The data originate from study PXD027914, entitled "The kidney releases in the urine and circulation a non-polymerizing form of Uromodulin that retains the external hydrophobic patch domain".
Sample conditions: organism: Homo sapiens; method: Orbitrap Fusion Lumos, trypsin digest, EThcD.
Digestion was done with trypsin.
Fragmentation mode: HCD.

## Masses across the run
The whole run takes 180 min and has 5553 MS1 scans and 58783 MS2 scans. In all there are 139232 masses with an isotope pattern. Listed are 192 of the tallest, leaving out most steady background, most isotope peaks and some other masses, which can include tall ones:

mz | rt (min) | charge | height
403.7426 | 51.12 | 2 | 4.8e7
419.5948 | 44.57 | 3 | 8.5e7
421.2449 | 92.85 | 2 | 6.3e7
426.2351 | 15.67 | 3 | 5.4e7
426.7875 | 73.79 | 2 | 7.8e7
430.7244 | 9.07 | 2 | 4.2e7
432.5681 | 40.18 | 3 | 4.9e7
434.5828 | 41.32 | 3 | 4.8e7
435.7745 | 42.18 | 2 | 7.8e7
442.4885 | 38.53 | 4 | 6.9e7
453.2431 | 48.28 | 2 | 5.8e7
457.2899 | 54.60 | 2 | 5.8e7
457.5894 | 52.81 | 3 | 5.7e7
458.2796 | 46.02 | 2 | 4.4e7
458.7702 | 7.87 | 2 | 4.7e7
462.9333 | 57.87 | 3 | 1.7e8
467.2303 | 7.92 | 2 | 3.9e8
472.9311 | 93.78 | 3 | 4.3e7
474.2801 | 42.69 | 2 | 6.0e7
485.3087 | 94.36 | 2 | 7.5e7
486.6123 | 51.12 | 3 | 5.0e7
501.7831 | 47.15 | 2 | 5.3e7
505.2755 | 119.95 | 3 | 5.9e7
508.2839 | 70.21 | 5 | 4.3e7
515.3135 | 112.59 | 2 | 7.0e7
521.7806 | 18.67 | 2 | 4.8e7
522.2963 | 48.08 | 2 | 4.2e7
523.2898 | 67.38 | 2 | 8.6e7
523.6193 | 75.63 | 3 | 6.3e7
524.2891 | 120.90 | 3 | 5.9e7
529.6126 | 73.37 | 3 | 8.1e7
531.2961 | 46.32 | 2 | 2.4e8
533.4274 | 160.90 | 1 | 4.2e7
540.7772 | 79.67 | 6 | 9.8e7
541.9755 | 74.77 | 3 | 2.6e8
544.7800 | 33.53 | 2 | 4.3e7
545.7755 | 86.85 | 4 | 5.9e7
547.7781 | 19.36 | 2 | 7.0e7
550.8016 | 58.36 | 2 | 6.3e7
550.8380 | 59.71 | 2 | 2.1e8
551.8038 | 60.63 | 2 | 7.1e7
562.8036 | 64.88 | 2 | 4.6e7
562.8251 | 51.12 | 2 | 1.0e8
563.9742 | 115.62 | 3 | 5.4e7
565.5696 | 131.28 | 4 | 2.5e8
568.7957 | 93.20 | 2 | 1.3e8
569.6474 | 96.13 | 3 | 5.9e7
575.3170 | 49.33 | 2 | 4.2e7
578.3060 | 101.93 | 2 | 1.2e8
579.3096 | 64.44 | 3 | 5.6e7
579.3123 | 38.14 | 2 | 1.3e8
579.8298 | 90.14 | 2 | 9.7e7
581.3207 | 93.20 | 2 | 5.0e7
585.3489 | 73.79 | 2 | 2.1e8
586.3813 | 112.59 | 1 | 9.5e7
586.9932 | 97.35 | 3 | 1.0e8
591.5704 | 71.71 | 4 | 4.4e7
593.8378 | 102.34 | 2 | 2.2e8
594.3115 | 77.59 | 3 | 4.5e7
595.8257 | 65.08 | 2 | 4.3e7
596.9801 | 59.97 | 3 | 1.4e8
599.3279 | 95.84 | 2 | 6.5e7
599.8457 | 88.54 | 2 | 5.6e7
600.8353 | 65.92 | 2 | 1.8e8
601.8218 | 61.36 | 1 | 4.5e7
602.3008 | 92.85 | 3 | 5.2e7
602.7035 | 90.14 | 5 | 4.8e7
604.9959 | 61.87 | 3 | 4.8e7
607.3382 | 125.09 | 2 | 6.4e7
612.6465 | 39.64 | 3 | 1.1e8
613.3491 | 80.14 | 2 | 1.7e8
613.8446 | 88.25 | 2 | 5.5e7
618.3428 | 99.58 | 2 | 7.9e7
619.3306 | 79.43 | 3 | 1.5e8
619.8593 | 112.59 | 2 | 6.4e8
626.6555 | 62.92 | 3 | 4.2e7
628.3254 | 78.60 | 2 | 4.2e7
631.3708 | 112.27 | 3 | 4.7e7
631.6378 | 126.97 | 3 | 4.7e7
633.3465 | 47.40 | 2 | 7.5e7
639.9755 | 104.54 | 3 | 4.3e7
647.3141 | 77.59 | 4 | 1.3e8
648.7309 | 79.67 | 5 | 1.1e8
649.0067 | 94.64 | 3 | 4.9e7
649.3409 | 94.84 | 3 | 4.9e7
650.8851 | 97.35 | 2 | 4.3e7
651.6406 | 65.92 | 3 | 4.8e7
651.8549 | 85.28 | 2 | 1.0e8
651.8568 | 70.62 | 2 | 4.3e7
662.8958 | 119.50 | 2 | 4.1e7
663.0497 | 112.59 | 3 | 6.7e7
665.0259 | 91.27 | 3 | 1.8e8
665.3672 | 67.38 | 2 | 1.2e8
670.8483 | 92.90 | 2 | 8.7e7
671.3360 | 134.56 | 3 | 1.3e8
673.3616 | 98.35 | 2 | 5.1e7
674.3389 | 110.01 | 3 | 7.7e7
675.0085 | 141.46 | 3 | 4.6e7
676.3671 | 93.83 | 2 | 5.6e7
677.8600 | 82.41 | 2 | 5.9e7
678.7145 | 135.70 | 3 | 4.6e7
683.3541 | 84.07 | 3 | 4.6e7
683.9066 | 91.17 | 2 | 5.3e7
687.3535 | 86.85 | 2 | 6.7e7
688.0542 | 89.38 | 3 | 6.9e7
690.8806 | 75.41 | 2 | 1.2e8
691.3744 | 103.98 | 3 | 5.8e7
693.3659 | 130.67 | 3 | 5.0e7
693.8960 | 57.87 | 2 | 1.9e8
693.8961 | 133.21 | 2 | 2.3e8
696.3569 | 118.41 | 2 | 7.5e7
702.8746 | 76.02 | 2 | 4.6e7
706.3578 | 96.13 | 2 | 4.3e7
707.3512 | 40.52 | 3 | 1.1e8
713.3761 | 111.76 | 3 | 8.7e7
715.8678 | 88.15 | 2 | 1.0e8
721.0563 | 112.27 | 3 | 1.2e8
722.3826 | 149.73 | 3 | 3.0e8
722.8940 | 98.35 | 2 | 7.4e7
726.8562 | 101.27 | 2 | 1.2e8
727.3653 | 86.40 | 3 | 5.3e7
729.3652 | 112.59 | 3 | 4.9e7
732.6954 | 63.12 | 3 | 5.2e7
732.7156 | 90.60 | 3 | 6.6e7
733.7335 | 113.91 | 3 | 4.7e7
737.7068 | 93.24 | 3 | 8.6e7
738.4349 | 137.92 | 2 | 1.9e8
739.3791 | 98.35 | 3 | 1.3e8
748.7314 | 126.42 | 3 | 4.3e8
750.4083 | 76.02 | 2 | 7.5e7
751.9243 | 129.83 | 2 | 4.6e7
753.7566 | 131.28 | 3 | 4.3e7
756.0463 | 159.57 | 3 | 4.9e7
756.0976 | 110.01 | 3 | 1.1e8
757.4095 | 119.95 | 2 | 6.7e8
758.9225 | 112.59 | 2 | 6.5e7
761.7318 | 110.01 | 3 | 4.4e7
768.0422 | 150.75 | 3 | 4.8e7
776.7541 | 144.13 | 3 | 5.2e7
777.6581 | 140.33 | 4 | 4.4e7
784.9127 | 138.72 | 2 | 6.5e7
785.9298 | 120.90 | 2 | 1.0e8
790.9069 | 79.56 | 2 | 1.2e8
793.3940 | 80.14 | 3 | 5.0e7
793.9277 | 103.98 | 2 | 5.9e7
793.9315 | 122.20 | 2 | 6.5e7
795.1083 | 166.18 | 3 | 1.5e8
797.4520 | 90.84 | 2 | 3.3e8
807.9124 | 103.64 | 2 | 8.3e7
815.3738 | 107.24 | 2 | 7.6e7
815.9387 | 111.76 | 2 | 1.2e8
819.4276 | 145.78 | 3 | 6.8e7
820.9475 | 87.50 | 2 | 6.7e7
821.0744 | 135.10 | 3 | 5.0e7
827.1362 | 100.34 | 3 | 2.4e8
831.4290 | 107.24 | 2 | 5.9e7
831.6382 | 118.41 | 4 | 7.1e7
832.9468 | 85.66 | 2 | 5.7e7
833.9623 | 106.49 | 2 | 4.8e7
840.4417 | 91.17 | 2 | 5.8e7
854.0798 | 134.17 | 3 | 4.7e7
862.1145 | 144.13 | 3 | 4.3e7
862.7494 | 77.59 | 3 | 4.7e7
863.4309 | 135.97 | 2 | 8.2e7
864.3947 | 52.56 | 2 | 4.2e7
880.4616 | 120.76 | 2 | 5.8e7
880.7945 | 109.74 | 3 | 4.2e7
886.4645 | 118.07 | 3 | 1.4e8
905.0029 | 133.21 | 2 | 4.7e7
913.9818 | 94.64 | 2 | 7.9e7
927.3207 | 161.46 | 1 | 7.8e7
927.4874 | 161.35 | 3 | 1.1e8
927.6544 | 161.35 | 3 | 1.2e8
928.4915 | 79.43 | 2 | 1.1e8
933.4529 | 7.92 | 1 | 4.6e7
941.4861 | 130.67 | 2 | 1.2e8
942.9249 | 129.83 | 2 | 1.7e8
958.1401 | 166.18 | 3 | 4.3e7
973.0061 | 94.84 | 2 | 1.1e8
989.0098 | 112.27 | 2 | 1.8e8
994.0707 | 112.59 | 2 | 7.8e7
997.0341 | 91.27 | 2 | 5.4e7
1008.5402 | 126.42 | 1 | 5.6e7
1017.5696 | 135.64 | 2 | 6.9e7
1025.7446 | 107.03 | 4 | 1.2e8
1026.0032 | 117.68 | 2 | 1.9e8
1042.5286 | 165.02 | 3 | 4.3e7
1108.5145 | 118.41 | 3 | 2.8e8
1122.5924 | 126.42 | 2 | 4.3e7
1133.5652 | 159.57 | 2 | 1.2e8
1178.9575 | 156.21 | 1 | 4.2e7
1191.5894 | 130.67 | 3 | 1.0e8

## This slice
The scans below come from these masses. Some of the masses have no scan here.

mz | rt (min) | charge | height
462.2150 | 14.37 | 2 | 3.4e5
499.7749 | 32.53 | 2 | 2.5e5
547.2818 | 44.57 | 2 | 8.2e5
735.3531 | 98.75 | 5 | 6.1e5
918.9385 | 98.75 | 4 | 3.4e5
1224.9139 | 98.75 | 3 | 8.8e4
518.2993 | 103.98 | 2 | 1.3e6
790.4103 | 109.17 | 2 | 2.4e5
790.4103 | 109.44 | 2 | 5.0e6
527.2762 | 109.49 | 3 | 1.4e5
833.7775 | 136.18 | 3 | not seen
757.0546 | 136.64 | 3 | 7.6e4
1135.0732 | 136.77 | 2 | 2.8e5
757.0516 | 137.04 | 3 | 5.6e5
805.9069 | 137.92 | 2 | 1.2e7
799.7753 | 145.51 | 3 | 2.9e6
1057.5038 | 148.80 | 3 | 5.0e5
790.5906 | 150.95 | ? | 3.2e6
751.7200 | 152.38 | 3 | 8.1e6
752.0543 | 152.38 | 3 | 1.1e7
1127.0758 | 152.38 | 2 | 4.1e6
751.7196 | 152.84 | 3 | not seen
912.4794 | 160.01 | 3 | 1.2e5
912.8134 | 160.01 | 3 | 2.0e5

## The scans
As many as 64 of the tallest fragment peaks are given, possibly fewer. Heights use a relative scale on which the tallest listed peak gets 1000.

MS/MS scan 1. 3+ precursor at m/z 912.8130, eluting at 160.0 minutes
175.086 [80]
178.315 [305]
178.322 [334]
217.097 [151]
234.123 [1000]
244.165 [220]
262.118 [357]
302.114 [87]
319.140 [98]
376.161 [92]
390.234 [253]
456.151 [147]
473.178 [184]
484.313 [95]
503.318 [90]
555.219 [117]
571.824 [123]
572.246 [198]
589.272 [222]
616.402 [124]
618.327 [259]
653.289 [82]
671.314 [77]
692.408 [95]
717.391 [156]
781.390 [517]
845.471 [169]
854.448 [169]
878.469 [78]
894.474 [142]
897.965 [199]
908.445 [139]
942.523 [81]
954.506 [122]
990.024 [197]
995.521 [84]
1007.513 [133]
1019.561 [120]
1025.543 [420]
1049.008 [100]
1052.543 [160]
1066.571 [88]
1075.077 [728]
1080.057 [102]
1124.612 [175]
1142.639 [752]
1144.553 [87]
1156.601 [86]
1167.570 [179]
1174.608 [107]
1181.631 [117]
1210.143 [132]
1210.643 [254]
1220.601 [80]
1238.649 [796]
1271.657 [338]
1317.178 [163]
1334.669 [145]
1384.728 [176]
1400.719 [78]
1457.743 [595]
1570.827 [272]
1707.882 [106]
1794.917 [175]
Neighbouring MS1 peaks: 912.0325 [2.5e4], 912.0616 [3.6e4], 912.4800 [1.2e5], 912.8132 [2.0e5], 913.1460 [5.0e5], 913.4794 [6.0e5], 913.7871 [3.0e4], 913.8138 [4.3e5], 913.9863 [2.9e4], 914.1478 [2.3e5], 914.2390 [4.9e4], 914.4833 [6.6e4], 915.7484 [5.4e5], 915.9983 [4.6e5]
Rank 1: VLTGLTTQQVDDLIADGTIYGGM[Oxidation]LPK with an M+1 precursor
Estimated confidence: good
Interpreted peaks:
781.390	y7
1271.657	b12
618.327	y6
244.165	y2
1167.570	y11
1384.728	b13
1052.543	y10
717.391	y7-CH4SO
1334.669	y13-NH3
894.474	y8
1174.608	y12-CH4SO
484.313	b5
995.521	y9
942.523	b9
1220.601	y12-H2O

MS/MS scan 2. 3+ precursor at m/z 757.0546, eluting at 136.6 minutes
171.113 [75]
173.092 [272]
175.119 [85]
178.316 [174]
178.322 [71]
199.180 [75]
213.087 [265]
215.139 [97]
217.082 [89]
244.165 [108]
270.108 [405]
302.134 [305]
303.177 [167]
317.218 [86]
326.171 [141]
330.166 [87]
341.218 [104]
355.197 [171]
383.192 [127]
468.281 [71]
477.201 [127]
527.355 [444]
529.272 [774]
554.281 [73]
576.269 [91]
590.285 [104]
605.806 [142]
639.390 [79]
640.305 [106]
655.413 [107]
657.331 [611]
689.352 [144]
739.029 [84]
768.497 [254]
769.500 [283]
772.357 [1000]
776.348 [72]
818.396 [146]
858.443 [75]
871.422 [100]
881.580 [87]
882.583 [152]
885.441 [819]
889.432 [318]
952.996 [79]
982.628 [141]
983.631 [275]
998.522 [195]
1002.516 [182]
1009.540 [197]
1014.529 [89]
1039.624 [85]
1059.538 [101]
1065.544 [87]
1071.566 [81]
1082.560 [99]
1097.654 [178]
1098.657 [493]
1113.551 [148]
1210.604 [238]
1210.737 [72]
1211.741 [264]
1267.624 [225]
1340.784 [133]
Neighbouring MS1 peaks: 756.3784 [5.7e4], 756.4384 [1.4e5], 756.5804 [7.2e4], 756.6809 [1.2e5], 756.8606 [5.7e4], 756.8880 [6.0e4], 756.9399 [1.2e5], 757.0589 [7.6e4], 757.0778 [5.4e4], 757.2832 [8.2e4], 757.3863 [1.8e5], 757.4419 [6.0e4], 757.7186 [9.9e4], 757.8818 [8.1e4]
Rank 1: LTDM[Oxidation]LVEALGPDILDQPEQR
Estimated confidence: firm
Interpreted peaks:
772.357	y6
885.441	y7
529.272	y4
657.331	y5
270.108	GPD internal
889.432	b8
213.087	PD internal
1210.604	y10
1267.624	y11
998.522	y8
1002.516	b9
303.177	y2
1113.551	y9
818.396	b7
689.352	b6
605.806	y10++
326.171	PDI internal
383.192	LGPD internal
477.201	b4
640.305	y5-NH3
590.285	b5
1059.538	b10
871.422	b8-H2O
215.139	b2
217.082	TD internal
330.166	b3
175.119	y1
171.113	LG internal
554.281	PDILD internal

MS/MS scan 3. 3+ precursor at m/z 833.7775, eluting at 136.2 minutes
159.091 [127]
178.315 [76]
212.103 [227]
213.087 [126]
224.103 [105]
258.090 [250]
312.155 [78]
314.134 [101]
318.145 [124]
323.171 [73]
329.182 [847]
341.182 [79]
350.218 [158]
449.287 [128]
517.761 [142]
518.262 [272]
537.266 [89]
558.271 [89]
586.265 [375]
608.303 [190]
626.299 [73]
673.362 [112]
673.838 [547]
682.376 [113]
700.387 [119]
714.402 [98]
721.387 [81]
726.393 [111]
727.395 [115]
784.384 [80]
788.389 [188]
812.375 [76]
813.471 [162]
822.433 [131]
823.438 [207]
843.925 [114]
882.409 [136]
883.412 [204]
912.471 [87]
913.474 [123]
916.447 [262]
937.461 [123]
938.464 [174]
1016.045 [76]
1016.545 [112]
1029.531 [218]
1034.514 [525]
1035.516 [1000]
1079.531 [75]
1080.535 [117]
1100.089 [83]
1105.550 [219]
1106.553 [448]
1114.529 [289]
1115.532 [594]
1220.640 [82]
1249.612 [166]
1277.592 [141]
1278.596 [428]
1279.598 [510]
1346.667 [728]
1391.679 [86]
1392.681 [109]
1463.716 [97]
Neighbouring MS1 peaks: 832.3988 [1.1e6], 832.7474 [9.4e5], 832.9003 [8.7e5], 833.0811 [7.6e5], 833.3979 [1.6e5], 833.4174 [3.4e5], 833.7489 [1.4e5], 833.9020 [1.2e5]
Rank 1: ITLLDSAVPGSVPGYLQDEQLQR
Estimated confidence: good
Interpreted peaks:
1346.667	y11
673.838	y11++
916.447	y7
1029.531	y8
788.389	y6
1249.612	y10
813.471	b8
843.925	y15++
673.362	y5
714.402	b7
Looks chimeric with: VLHVYNWSDYIAPDTIANFEK, charge 3, m/z 832.41; its peaks: b3 350.218, b4 449.287, y4 537.266, y5 608.303, y6 721.387, b6 726.393, y7 822.433, b7 912.471, y8 937.461, y9 1034.514, y10 1105.550, b9 1114.529, b10 1277.592

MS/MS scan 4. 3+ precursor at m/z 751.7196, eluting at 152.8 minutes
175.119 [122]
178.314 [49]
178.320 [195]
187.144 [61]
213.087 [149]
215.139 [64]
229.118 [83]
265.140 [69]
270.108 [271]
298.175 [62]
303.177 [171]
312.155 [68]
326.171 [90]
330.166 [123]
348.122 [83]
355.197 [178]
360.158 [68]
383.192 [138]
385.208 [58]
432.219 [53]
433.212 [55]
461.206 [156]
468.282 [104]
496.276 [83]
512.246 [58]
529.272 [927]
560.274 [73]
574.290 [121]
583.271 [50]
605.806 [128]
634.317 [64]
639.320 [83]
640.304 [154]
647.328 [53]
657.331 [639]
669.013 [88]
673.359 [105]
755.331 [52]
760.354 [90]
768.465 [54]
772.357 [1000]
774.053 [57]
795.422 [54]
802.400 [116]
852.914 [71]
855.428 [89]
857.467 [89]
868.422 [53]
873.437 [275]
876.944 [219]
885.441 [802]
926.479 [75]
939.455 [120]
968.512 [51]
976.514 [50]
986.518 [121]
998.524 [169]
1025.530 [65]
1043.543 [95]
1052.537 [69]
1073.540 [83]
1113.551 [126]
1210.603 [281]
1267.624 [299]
Against scan 2, the neutral mass is about 16.01 Da lighter. Recurring here: that scan's y5, y6, y7, y8, y9, y10, y10++ and y11. Moved by the same mass: that scan's b4 to 461.206, b5 to 574.290, b6 to 673.359, b7 to 802.400, b8 to 873.437.
Rank 1: LTDMLVEALGPDILDQPEQR
Estimated confidence: firm
Interpreted peaks:
772.357	y6
529.272	y4
885.441	y7
657.331	y5
1267.624	y11
1210.603	y10
873.437	b8
270.108	GPD internal
303.177	y2
998.524	y8
461.206	b4
640.304	y5-NH3
213.087	PD internal
383.192	LGPD internal
605.806	y10++
1113.551	y9
330.166	b3
175.119	y1
574.290	b5
986.518	b9
802.400	b7
673.359	b6
1043.543	b10
326.171	PDI internal
855.428	b8-H2O
639.320	y5-H2O
229.118	VE internal
348.122	TDM internal
265.140	y4++
360.158	DML internal
312.155	b3-H2O
1025.530	b10-H2O
634.317	y11++
215.139	b2
187.144	a2
512.246	y4-NH3
433.212	a4
432.219	y3
868.422	y7-NH3
755.331	y6-NH3
968.512	b9-H2O

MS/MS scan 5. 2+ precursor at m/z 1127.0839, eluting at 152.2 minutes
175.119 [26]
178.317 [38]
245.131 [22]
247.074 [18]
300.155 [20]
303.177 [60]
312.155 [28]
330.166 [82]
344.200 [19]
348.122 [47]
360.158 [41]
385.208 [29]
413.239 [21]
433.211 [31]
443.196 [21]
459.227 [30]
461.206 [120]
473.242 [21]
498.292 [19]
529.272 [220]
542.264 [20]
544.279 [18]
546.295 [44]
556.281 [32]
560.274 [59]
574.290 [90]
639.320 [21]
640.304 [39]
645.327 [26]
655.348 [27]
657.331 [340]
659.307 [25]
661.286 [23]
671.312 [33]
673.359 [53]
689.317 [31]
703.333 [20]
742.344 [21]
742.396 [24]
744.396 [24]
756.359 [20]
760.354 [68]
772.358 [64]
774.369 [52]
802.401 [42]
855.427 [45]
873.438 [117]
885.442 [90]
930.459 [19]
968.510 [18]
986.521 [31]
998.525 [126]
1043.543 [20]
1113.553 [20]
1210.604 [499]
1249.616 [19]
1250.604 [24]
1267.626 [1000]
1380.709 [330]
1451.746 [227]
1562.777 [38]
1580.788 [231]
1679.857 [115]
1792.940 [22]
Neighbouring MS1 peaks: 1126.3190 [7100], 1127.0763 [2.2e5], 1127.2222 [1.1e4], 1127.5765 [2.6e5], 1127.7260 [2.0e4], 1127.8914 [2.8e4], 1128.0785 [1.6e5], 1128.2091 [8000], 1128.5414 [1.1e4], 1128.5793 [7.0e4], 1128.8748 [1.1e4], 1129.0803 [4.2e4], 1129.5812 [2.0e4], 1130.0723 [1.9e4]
Same neutral mass as scan 4, at another charge. The peaks in common include that scan's y4, y5, y6, y7, y8, y9, y10 and y11.
Rank 1: LTDMLVEALGPDILDQPEQR
Estimated confidence: good
Interpreted peaks:
1267.626	y11
1210.604	y10
657.331	y5
1380.709	y12
1580.788	y14
1451.746	y13
529.272	y4
998.525	y8
461.206	b4
873.438	b8
1679.857	y15
885.442	y7
574.290	b5
330.166	b3
772.358	y6
303.177	y2
673.359	b6
348.122	TDM internal
855.427	b8-H2O
546.295	a5
802.401	b7
360.158	DML internal
640.304	y5-NH3
1562.777	y14-H2O
556.281	b5-H2O
433.211	a4
986.521	b9
459.227	DMLV internal
312.155	b3-H2O
655.348	b6-H2O
175.119	y1
1250.604	y11-NH3
245.131	ML internal
1792.940	y16
473.242	MLVE internal
639.320	y5-H2O
413.239	LVEA internal
443.196	b4-H2O
1043.543	b10
300.155	VEA internal
1113.553	y9
344.200	MLV internal
1249.616	y11-H2O
968.510	b9-H2O
247.074	DM internal

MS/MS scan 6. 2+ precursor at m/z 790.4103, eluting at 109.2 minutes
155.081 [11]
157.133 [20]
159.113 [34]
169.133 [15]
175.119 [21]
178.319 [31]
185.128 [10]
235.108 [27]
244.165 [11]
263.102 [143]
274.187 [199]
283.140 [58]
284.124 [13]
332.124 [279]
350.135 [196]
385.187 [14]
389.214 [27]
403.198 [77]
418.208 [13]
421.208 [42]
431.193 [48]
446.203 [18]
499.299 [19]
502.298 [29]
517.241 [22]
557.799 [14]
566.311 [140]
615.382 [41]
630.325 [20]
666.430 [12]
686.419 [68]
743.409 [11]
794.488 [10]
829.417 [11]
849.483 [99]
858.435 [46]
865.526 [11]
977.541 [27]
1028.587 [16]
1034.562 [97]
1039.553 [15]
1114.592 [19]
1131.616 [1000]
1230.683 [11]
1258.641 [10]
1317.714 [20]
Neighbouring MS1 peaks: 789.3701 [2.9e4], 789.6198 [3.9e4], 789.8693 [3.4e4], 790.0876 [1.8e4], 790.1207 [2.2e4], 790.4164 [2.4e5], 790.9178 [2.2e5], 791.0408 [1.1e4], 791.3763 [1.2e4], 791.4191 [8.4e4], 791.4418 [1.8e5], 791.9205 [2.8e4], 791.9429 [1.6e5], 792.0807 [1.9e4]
Rank 1: FDSVPGQYALLDVR
Estimated confidence: firm
Interpreted peaks:
1131.616	y10
332.124	b3-H2O
274.187	y2
350.135	b3
263.102	b2
566.311	y10++
849.483	y7
1034.562	y9
686.419	y6
283.140	PGQ internal
431.193	b4-H2O
615.382	y5
502.298	y4
389.214	y3
235.108	a2
977.541	y8
517.241	PGQYA internal
175.119	y1
1317.714	y12
157.133	AL-CO internal
630.325	PGQYAL internal
1114.592	y10-NH3
446.203	PGQY internal
557.799	y10-NH3++
1230.683	y11
155.081	PG internal
185.128	AL internal

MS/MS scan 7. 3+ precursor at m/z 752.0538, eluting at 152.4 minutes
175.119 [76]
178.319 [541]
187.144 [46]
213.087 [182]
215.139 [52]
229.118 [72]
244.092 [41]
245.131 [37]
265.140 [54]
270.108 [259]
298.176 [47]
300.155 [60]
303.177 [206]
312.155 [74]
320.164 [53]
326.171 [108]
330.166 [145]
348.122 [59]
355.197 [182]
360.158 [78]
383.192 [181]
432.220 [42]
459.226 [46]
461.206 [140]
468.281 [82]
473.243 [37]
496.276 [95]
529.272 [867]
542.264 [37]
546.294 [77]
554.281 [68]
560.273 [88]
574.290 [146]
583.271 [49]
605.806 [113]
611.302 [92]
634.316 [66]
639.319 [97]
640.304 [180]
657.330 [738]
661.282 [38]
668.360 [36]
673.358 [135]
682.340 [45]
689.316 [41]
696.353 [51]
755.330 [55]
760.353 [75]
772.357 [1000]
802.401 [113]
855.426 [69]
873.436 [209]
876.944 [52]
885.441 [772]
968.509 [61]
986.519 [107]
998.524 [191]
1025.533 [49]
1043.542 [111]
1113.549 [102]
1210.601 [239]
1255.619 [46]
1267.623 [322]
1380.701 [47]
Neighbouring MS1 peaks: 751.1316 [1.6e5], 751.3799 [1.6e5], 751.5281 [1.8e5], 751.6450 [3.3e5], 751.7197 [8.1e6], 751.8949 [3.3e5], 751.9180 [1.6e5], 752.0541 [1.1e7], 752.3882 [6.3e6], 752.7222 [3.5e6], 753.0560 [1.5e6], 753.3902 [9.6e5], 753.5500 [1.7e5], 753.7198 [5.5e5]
Rank 1: LTDMLVEALGPDILDQPEQR with an M+1 precursor
Estimated confidence: firm
Interpreted peaks:
772.357	y6
529.272	y4
885.441	y7
657.330	y5
1267.623	y11
270.108	GPD internal
1210.601	y10
873.436	b8
303.177	y2
998.524	y8
213.087	PD internal
383.192	LGPD internal
640.304	y5-NH3
574.290	b5
330.166	b3
461.206	b4
673.358	b6
802.401	b7
605.806	y10++
1043.542	b10
326.171	PDI internal
986.519	b9
1113.549	y9
639.319	y5-H2O
360.158	DML internal
546.294	a5
175.119	y1
312.155	b3-H2O
229.118	VE internal
855.426	b8-H2O
554.281	PDILD internal
634.316	y11++
968.509	b9-H2O
300.155	VEA internal
348.122	TDM internal
755.330	y6-NH3
265.140	y4++
320.164	y5-H2O++
215.139	b2
1025.533	b10-H2O
1380.701	y12
459.226	DMLV internal
1255.619	b12
187.144	a2
682.340	y12-NH3++
432.220	y3
244.092	DQ internal
245.131	ML internal
473.243	MLVE internal

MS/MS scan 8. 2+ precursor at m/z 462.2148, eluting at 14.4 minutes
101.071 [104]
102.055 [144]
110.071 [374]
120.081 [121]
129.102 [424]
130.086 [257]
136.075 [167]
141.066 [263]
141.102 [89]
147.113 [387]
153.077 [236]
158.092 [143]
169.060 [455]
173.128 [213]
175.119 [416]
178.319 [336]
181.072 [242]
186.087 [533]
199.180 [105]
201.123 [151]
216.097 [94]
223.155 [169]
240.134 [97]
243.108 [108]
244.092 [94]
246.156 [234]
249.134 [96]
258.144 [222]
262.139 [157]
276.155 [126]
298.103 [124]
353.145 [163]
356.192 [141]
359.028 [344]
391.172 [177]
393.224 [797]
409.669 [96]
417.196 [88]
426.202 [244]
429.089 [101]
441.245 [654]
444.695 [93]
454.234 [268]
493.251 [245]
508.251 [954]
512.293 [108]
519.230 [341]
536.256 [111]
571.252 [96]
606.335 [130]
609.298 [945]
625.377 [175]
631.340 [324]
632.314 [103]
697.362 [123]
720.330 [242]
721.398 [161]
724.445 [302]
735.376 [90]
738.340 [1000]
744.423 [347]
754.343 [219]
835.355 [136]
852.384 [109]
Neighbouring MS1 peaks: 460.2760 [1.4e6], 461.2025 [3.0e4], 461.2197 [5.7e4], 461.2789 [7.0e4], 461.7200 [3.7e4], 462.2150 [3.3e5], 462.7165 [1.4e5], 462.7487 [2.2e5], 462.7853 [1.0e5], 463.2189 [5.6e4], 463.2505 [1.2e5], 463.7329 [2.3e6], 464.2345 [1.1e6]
Rank 1: ANETDFAR
Estimated confidence: firm
Interpreted peaks:
738.340	y6
508.251	y4
609.298	y5
393.224	y3
186.087	b2
169.060	b2-NH3
175.119	y1
720.330	y6-H2O
246.156	y2
102.055	immonium E
158.092	a2
835.355	y7-NH3
298.103	b3-NH3
120.081	immonium F
852.384	y7

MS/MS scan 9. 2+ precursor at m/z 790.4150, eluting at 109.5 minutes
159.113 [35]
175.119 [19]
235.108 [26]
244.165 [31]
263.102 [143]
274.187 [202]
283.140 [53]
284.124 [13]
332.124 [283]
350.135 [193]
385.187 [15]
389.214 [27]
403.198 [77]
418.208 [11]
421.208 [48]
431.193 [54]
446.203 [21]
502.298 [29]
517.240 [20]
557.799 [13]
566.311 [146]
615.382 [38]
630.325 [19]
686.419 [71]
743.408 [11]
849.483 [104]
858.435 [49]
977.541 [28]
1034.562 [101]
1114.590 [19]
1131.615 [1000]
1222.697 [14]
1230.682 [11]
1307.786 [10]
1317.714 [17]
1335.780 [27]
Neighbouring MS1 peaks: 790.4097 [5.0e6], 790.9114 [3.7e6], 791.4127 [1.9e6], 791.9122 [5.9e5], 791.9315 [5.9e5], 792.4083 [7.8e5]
Same precursor as scan 6 and at about the same time. Shared peaks include that scan's y6, y7, y8, y9, y10, y10++, y11 and y12.
Rank 1: FDSVPGQYALLDVR
Estimated confidence: good
Interpreted peaks:
1131.615	y10
332.124	b3-H2O
274.187	y2
350.135	b3
566.311	y10++
263.102	b2
849.483	y7
1034.562	y9
686.419	y6
431.193	b4-H2O
283.140	PGQ internal
615.382	y5
502.298	y4
977.541	y8
389.214	y3
235.108	a2
446.203	PGQY internal
517.240	PGQYA internal
1114.590	y10-NH3
175.119	y1
630.325	PGQYAL internal
1317.714	y12
557.799	y10-NH3++
1230.682	y11

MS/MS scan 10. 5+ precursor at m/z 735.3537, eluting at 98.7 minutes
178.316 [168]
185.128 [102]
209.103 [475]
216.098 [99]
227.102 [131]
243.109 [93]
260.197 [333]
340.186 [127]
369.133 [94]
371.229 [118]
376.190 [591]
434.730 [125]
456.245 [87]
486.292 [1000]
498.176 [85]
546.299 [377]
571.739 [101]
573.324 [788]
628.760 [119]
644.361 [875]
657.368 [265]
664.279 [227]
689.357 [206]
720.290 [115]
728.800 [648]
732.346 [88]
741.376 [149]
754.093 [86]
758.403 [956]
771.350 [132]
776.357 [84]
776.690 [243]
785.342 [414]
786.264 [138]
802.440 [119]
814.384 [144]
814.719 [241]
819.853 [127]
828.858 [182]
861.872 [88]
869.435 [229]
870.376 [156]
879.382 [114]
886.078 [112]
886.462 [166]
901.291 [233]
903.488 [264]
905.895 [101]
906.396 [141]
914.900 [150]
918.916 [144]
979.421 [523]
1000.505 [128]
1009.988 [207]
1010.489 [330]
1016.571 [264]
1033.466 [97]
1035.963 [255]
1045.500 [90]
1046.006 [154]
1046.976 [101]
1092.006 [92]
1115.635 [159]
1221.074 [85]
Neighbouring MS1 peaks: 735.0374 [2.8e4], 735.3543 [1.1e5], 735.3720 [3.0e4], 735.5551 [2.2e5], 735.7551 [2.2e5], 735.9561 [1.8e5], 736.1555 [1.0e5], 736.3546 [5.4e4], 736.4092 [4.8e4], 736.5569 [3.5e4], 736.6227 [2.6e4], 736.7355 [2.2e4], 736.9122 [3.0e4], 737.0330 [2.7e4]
Rank 1: AHC[Carbamidomethyl]EC[Carbamidomethyl]GADKINAELSTAEIKELMTNQNASPELK
Estimated confidence: firm
Interpreted peaks:
486.292	y4
758.403	y7
644.361	y6
573.324	y5
728.800	b13++
979.421	b18++
209.103	b2
785.342	b14++
260.197	y2
1035.963	b19++
776.690	b21+++
814.719	b22+++ isotope
901.291	b8
869.435	y8-NH3
664.279	b12++
828.858	b15++
886.462	y8
870.376	b16-H2O++
914.900	b17++
741.376	y7-NH3
814.384	b22+++
906.396	b17-H2O++ isotope
786.264	b7
227.102	PE internal
1000.505	y9
340.186	PEL internal
819.853	b15-H2O++
434.730	y8-H2O++
628.760	b11++
371.229	y3-H2O
720.290	b13-NH3++
879.382	b16++
571.739	b10++
905.895	b17-H2O++
216.098	TN internal
369.133	b3
243.109	NQ internal
1221.074	b22++
498.176	b4

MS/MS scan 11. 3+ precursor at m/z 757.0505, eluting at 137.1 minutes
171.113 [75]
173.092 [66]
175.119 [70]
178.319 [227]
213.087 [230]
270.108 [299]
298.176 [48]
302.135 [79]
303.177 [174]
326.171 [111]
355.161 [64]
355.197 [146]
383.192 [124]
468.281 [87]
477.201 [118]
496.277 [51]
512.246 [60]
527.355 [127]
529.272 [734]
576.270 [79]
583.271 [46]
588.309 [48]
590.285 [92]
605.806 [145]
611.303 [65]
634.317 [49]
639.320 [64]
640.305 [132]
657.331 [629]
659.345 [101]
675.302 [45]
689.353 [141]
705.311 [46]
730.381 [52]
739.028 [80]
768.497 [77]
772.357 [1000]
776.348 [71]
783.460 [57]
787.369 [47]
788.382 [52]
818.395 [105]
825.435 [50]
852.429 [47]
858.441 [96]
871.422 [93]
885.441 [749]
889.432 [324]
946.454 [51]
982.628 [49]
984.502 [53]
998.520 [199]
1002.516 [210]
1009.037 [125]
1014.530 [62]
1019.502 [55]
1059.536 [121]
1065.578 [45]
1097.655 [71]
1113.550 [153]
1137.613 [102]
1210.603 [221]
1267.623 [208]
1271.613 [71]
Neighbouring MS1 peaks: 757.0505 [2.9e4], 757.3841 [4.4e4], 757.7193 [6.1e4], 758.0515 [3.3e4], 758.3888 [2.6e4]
Same precursor as scan 2 and at about the same time. Shared peaks include scan 2's y5, y6, y7, y8, y9, y10, y10++ and y11.
Rank 1: LTDM[Oxidation]LVEALGPDILDQPEQR
Estimated confidence: firm
Interpreted peaks:
772.357	y6
885.441	y7
529.272	y4
657.331	y5
889.432	b8
270.108	GPD internal
213.087	PD internal
1210.603	y10
1002.516	b9
1267.623	y11
998.520	y8
303.177	y2
1113.550	y9
605.806	y10++
689.353	b6
640.305	y5-NH3
383.192	LGPD internal
1059.536	b10
477.201	b4
326.171	PDI internal
818.395	b7
871.422	b8-H2O
590.285	b5
171.113	LG internal
1271.613	b12
175.119	y1
355.161	QPE internal
639.320	y5-H2O
512.246	y4-NH3
984.502	b9-H2O
825.435	b8-CH4SO
634.317	y11++

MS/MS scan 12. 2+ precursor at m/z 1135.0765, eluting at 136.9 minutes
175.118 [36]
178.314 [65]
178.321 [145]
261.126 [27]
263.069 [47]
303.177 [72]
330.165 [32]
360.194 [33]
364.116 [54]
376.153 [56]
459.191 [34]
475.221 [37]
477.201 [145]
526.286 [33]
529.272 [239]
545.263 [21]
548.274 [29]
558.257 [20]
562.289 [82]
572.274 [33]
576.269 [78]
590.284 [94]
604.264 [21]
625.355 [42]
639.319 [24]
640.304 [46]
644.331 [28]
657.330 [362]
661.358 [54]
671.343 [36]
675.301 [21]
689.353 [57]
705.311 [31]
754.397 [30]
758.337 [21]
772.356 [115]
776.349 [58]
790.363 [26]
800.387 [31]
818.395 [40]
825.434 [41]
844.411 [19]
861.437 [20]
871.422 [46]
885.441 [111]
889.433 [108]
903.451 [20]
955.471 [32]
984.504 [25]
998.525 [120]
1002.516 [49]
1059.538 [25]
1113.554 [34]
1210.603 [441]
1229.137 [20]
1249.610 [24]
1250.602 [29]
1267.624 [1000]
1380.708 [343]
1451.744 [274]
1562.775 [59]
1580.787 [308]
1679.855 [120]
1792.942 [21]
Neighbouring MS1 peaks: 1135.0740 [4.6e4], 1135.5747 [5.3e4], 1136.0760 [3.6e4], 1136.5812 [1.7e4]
Same neutral mass as scan 2, in a different charge state and at about the same time. Recurring here: scan 2's y4, y5, y6, y7, y8, y9, y10 and y11.
Rank 1: LTDM[Oxidation]LVEALGPDILDQPEQR
Estimated confidence: firm
Interpreted peaks:
1267.624	y11
1210.603	y10
657.330	y5
1380.708	y12
1580.787	y14
1451.744	y13
529.272	y4
477.201	b4
998.525	y8
1679.855	y15
772.356	y6
885.441	y7
889.433	b8
590.284	b5
562.289	a5
303.177	y2
1562.775	y14-H2O
689.353	b6
376.153	DM[Oxidation]L internal
661.358	a6
364.116	TDM[Oxidation] internal
1002.516	b9
263.069	DM[Oxidation] internal
640.304	y5-NH3
871.422	b8-H2O
625.355	b6-CH4SO
825.434	b8-CH4SO
818.395	b7
475.221	DM[Oxidation]LV internal
671.343	b6-H2O
175.118	y1
1113.554	y9
459.191	b4-H2O
526.286	b5-CH4SO
572.274	b5-H2O
360.194	M[Oxidation]LV internal
330.165	b3
800.387	b7-H2O
754.397	b7-CH4SO
1250.602	y11-NH3
261.126	M[Oxidation]L internal
984.504	b9-H2O
1059.538	b10
639.319	y5-H2O
1249.610	y11-H2O
1792.942	y16
861.437	a8

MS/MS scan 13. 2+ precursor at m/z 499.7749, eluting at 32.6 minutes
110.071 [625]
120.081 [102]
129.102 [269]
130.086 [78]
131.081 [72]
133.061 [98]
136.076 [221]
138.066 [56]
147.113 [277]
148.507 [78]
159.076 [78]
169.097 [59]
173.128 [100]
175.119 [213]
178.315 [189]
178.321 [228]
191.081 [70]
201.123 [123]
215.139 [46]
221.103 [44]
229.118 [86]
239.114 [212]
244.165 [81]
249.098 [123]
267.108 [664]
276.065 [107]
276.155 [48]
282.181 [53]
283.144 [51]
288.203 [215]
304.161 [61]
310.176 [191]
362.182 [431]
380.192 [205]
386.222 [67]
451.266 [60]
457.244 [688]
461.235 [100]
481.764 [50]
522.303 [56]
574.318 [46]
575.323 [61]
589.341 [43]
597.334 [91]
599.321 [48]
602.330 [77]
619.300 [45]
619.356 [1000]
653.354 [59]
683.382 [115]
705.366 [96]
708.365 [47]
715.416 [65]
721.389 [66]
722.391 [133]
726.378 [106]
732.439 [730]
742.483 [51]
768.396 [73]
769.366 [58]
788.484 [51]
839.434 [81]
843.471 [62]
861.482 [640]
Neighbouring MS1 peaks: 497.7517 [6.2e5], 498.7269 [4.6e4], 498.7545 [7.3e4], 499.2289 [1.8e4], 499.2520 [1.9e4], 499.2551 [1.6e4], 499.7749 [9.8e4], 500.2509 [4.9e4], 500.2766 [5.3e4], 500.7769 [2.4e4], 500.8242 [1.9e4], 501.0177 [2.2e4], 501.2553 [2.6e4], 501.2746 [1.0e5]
Rank 1: HEIPALYR
Estimated confidence: firm
Interpreted peaks:
619.356	y5
732.439	y6
267.108	b2
861.482	y7
110.071	immonium H
362.182	b3-H2O
136.076	immonium Y
175.119	y1
239.114	a2
380.192	b3
249.098	b2-H2O
602.330	y5-NH3
715.416	y6-NH3
843.471	y7-H2O
451.266	y3
169.097	PA internal
522.303	y4
282.181	IPA internal

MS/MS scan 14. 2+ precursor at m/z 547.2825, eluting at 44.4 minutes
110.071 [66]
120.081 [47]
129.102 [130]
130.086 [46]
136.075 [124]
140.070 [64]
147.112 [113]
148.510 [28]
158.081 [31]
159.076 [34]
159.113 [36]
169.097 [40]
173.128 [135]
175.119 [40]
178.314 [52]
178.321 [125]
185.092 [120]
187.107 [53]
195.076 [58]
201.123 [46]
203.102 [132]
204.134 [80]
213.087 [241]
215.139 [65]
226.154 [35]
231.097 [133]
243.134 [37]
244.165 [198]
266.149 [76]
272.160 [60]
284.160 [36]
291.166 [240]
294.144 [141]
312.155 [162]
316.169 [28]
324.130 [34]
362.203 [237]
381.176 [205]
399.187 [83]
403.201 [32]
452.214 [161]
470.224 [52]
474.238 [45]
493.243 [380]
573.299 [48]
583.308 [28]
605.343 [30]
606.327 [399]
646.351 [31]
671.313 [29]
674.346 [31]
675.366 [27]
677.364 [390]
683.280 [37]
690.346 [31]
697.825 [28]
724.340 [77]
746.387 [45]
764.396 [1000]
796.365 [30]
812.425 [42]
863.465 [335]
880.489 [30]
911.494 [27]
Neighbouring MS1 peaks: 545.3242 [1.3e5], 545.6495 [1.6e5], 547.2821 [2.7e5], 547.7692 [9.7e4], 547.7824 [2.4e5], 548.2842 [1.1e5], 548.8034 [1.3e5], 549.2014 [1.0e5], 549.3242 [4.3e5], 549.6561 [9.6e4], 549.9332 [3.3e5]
Rank 1: ETVSALMASGK
Estimated confidence: firm
Interpreted peaks:
764.396	y8
606.327	y6
677.364	y7
493.243	y5
863.465	y9
213.087	b2-H2O
291.166	y3
362.203	y4
312.155	b3-H2O
173.128	TV-CO internal
231.097	b2
203.102	a2
129.102	y1-H2O
147.112	y1
399.187	b4-H2O
204.134	y2
272.160	SAL internal
187.107	y2-NH3
470.224	b5-H2O
201.123	TV internal
130.086	y1-NH3
746.387	y8-H2O
159.076	SA internal
403.201	SALM internal
583.308	b6-H2O
316.169	ALM internal

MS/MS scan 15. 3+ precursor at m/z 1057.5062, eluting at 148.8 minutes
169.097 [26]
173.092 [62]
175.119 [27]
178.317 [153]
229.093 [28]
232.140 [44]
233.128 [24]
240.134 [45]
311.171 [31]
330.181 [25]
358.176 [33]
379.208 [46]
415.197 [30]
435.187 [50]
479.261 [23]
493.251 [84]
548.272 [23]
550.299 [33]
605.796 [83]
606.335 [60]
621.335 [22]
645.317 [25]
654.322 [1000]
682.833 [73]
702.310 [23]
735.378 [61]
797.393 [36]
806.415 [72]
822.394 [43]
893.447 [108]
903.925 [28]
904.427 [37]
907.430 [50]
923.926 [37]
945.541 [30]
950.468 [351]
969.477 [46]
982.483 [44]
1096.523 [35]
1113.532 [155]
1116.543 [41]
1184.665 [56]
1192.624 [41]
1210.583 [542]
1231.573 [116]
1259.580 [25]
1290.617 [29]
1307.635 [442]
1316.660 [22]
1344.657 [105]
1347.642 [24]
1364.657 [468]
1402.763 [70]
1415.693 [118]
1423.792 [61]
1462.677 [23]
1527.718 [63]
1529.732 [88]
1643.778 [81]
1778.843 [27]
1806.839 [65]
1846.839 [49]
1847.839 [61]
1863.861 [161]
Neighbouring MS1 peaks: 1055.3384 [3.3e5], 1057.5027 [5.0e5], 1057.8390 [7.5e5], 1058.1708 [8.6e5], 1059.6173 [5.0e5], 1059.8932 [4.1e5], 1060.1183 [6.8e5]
Rank 1: TAFDLGINHFDLANNYGPPYGSAEINFGR
Estimated confidence: firm
Interpreted peaks:
654.322	y12++
1210.583	y11
1364.657	y13
1307.635	y12
950.468	y9
1863.861	b17
1113.532	y10
1415.693	b13
1231.573	b11
893.447	y8
1344.657	b12
1529.732	b14
493.251	y4
605.796	y11++
1643.778	b15
682.833	y13++
806.415	y7
1806.839	b16
1527.718	y14
173.092	b2
735.378	y6
1847.839	b17-NH3 isotope
606.335	y5
435.187	b4
1846.839	b17-NH3
379.208	y3
969.477	b9
232.140	y2
822.394	b15++
1116.543	b10
923.926	b17-NH3++
904.427	b16++ isotope
358.176	PPY internal
415.197	YGPP internal
1290.617	y12-NH3
229.093	NN internal
903.925	b16++
175.119	y1
1778.843	a16
645.317	y12-H2O++
1347.642	y13-NH3
548.272	b5
1316.660	a12

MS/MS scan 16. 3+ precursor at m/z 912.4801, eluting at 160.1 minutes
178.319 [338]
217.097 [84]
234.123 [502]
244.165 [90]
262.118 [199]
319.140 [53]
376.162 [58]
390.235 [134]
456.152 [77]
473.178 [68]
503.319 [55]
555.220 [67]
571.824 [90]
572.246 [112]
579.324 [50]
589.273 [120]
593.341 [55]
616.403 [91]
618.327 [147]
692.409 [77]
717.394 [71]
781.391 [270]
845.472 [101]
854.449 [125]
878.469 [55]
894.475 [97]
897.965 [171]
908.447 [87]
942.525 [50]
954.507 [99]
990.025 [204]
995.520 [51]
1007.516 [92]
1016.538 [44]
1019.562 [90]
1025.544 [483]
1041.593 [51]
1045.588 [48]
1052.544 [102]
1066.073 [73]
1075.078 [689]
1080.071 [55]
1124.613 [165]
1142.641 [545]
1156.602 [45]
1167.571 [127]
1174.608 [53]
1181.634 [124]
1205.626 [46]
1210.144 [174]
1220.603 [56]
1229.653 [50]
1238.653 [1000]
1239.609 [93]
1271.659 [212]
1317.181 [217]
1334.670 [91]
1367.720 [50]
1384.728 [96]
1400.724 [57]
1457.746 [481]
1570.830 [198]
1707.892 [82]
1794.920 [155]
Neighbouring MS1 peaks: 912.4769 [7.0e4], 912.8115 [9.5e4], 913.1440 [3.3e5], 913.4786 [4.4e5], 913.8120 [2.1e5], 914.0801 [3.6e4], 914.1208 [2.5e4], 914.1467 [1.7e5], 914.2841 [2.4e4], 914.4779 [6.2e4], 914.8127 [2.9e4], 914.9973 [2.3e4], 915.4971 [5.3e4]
Rank 1: VLTGLTTQQVDDLIADGTIYGGM[Oxidation]LPK
Estimated confidence: good
Interpreted peaks:
781.391	y7
618.327	y6
1167.571	y11
1052.544	y10
894.475	y8
1384.728	b13
1334.670	y13-NH3
244.165	y2
717.394	y7-CH4SO
1220.603	y12-H2O
1174.608	y12-CH4SO
995.520	y9
1041.593	b10
942.525	b9
Looks chimeric with: NFGGNVVAAISHLGEEPSINDLIGSVK, charge 3, m/z 913.14; its peaks: b2 262.118, b3 319.140, b4 376.162, y4 390.235, y5 503.319, b6 589.273, y6 616.403, y8 845.472, y10 1045.588, y11 1142.641, y13 1400.724, y14 1457.746, y15 1570.830, y16 1707.892, y17 1794.920

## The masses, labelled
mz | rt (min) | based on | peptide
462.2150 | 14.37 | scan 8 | ANETDFAR
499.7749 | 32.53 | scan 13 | HEIPALYR
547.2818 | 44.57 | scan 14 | ETVSALMASGK
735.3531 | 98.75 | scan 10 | AHC[Carbamidomethyl]EC[Carbamidomethyl]GADKINAELSTAEIKELMTNQNASPELK
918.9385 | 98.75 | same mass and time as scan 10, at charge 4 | AHC[Carbamidomethyl]EC[Carbamidomethyl]GADKINAELSTAEIKELMTNQNASPELK
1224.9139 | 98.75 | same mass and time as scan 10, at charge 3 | AHC[Carbamidomethyl]EC[Carbamidomethyl]GADKINAELSTAEIKELMTNQNASPELK
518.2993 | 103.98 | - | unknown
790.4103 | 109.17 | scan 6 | FDSVPGQYALLDVR
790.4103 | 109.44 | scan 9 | FDSVPGQYALLDVR
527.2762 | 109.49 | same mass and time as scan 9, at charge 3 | FDSVPGQYALLDVR
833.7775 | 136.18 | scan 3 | ITLLDSAVPGSVPGYLQDEQLQR
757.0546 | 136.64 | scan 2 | LTDM[Oxidation]LVEALGPDILDQPEQR
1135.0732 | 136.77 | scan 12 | LTDM[Oxidation]LVEALGPDILDQPEQR
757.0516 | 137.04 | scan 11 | LTDM[Oxidation]LVEALGPDILDQPEQR
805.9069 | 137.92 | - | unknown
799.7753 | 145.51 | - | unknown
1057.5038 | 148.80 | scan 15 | TAFDLGINHFDLANNYGPPYGSAEINFGR
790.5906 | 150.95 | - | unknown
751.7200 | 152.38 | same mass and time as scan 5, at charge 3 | LTDMLVEALGPDILDQPEQR
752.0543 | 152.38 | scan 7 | LTDMLVEALGPDILDQPEQR with an M+1 precursor
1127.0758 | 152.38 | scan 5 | LTDMLVEALGPDILDQPEQR
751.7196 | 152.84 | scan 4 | LTDMLVEALGPDILDQPEQR
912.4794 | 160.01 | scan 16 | VLTGLTTQQVDDLIADGTIYGGM[Oxidation]LPK
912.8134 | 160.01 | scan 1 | VLTGLTTQQVDDLIADGTIYGGM[Oxidation]LPK with an M+1 precursor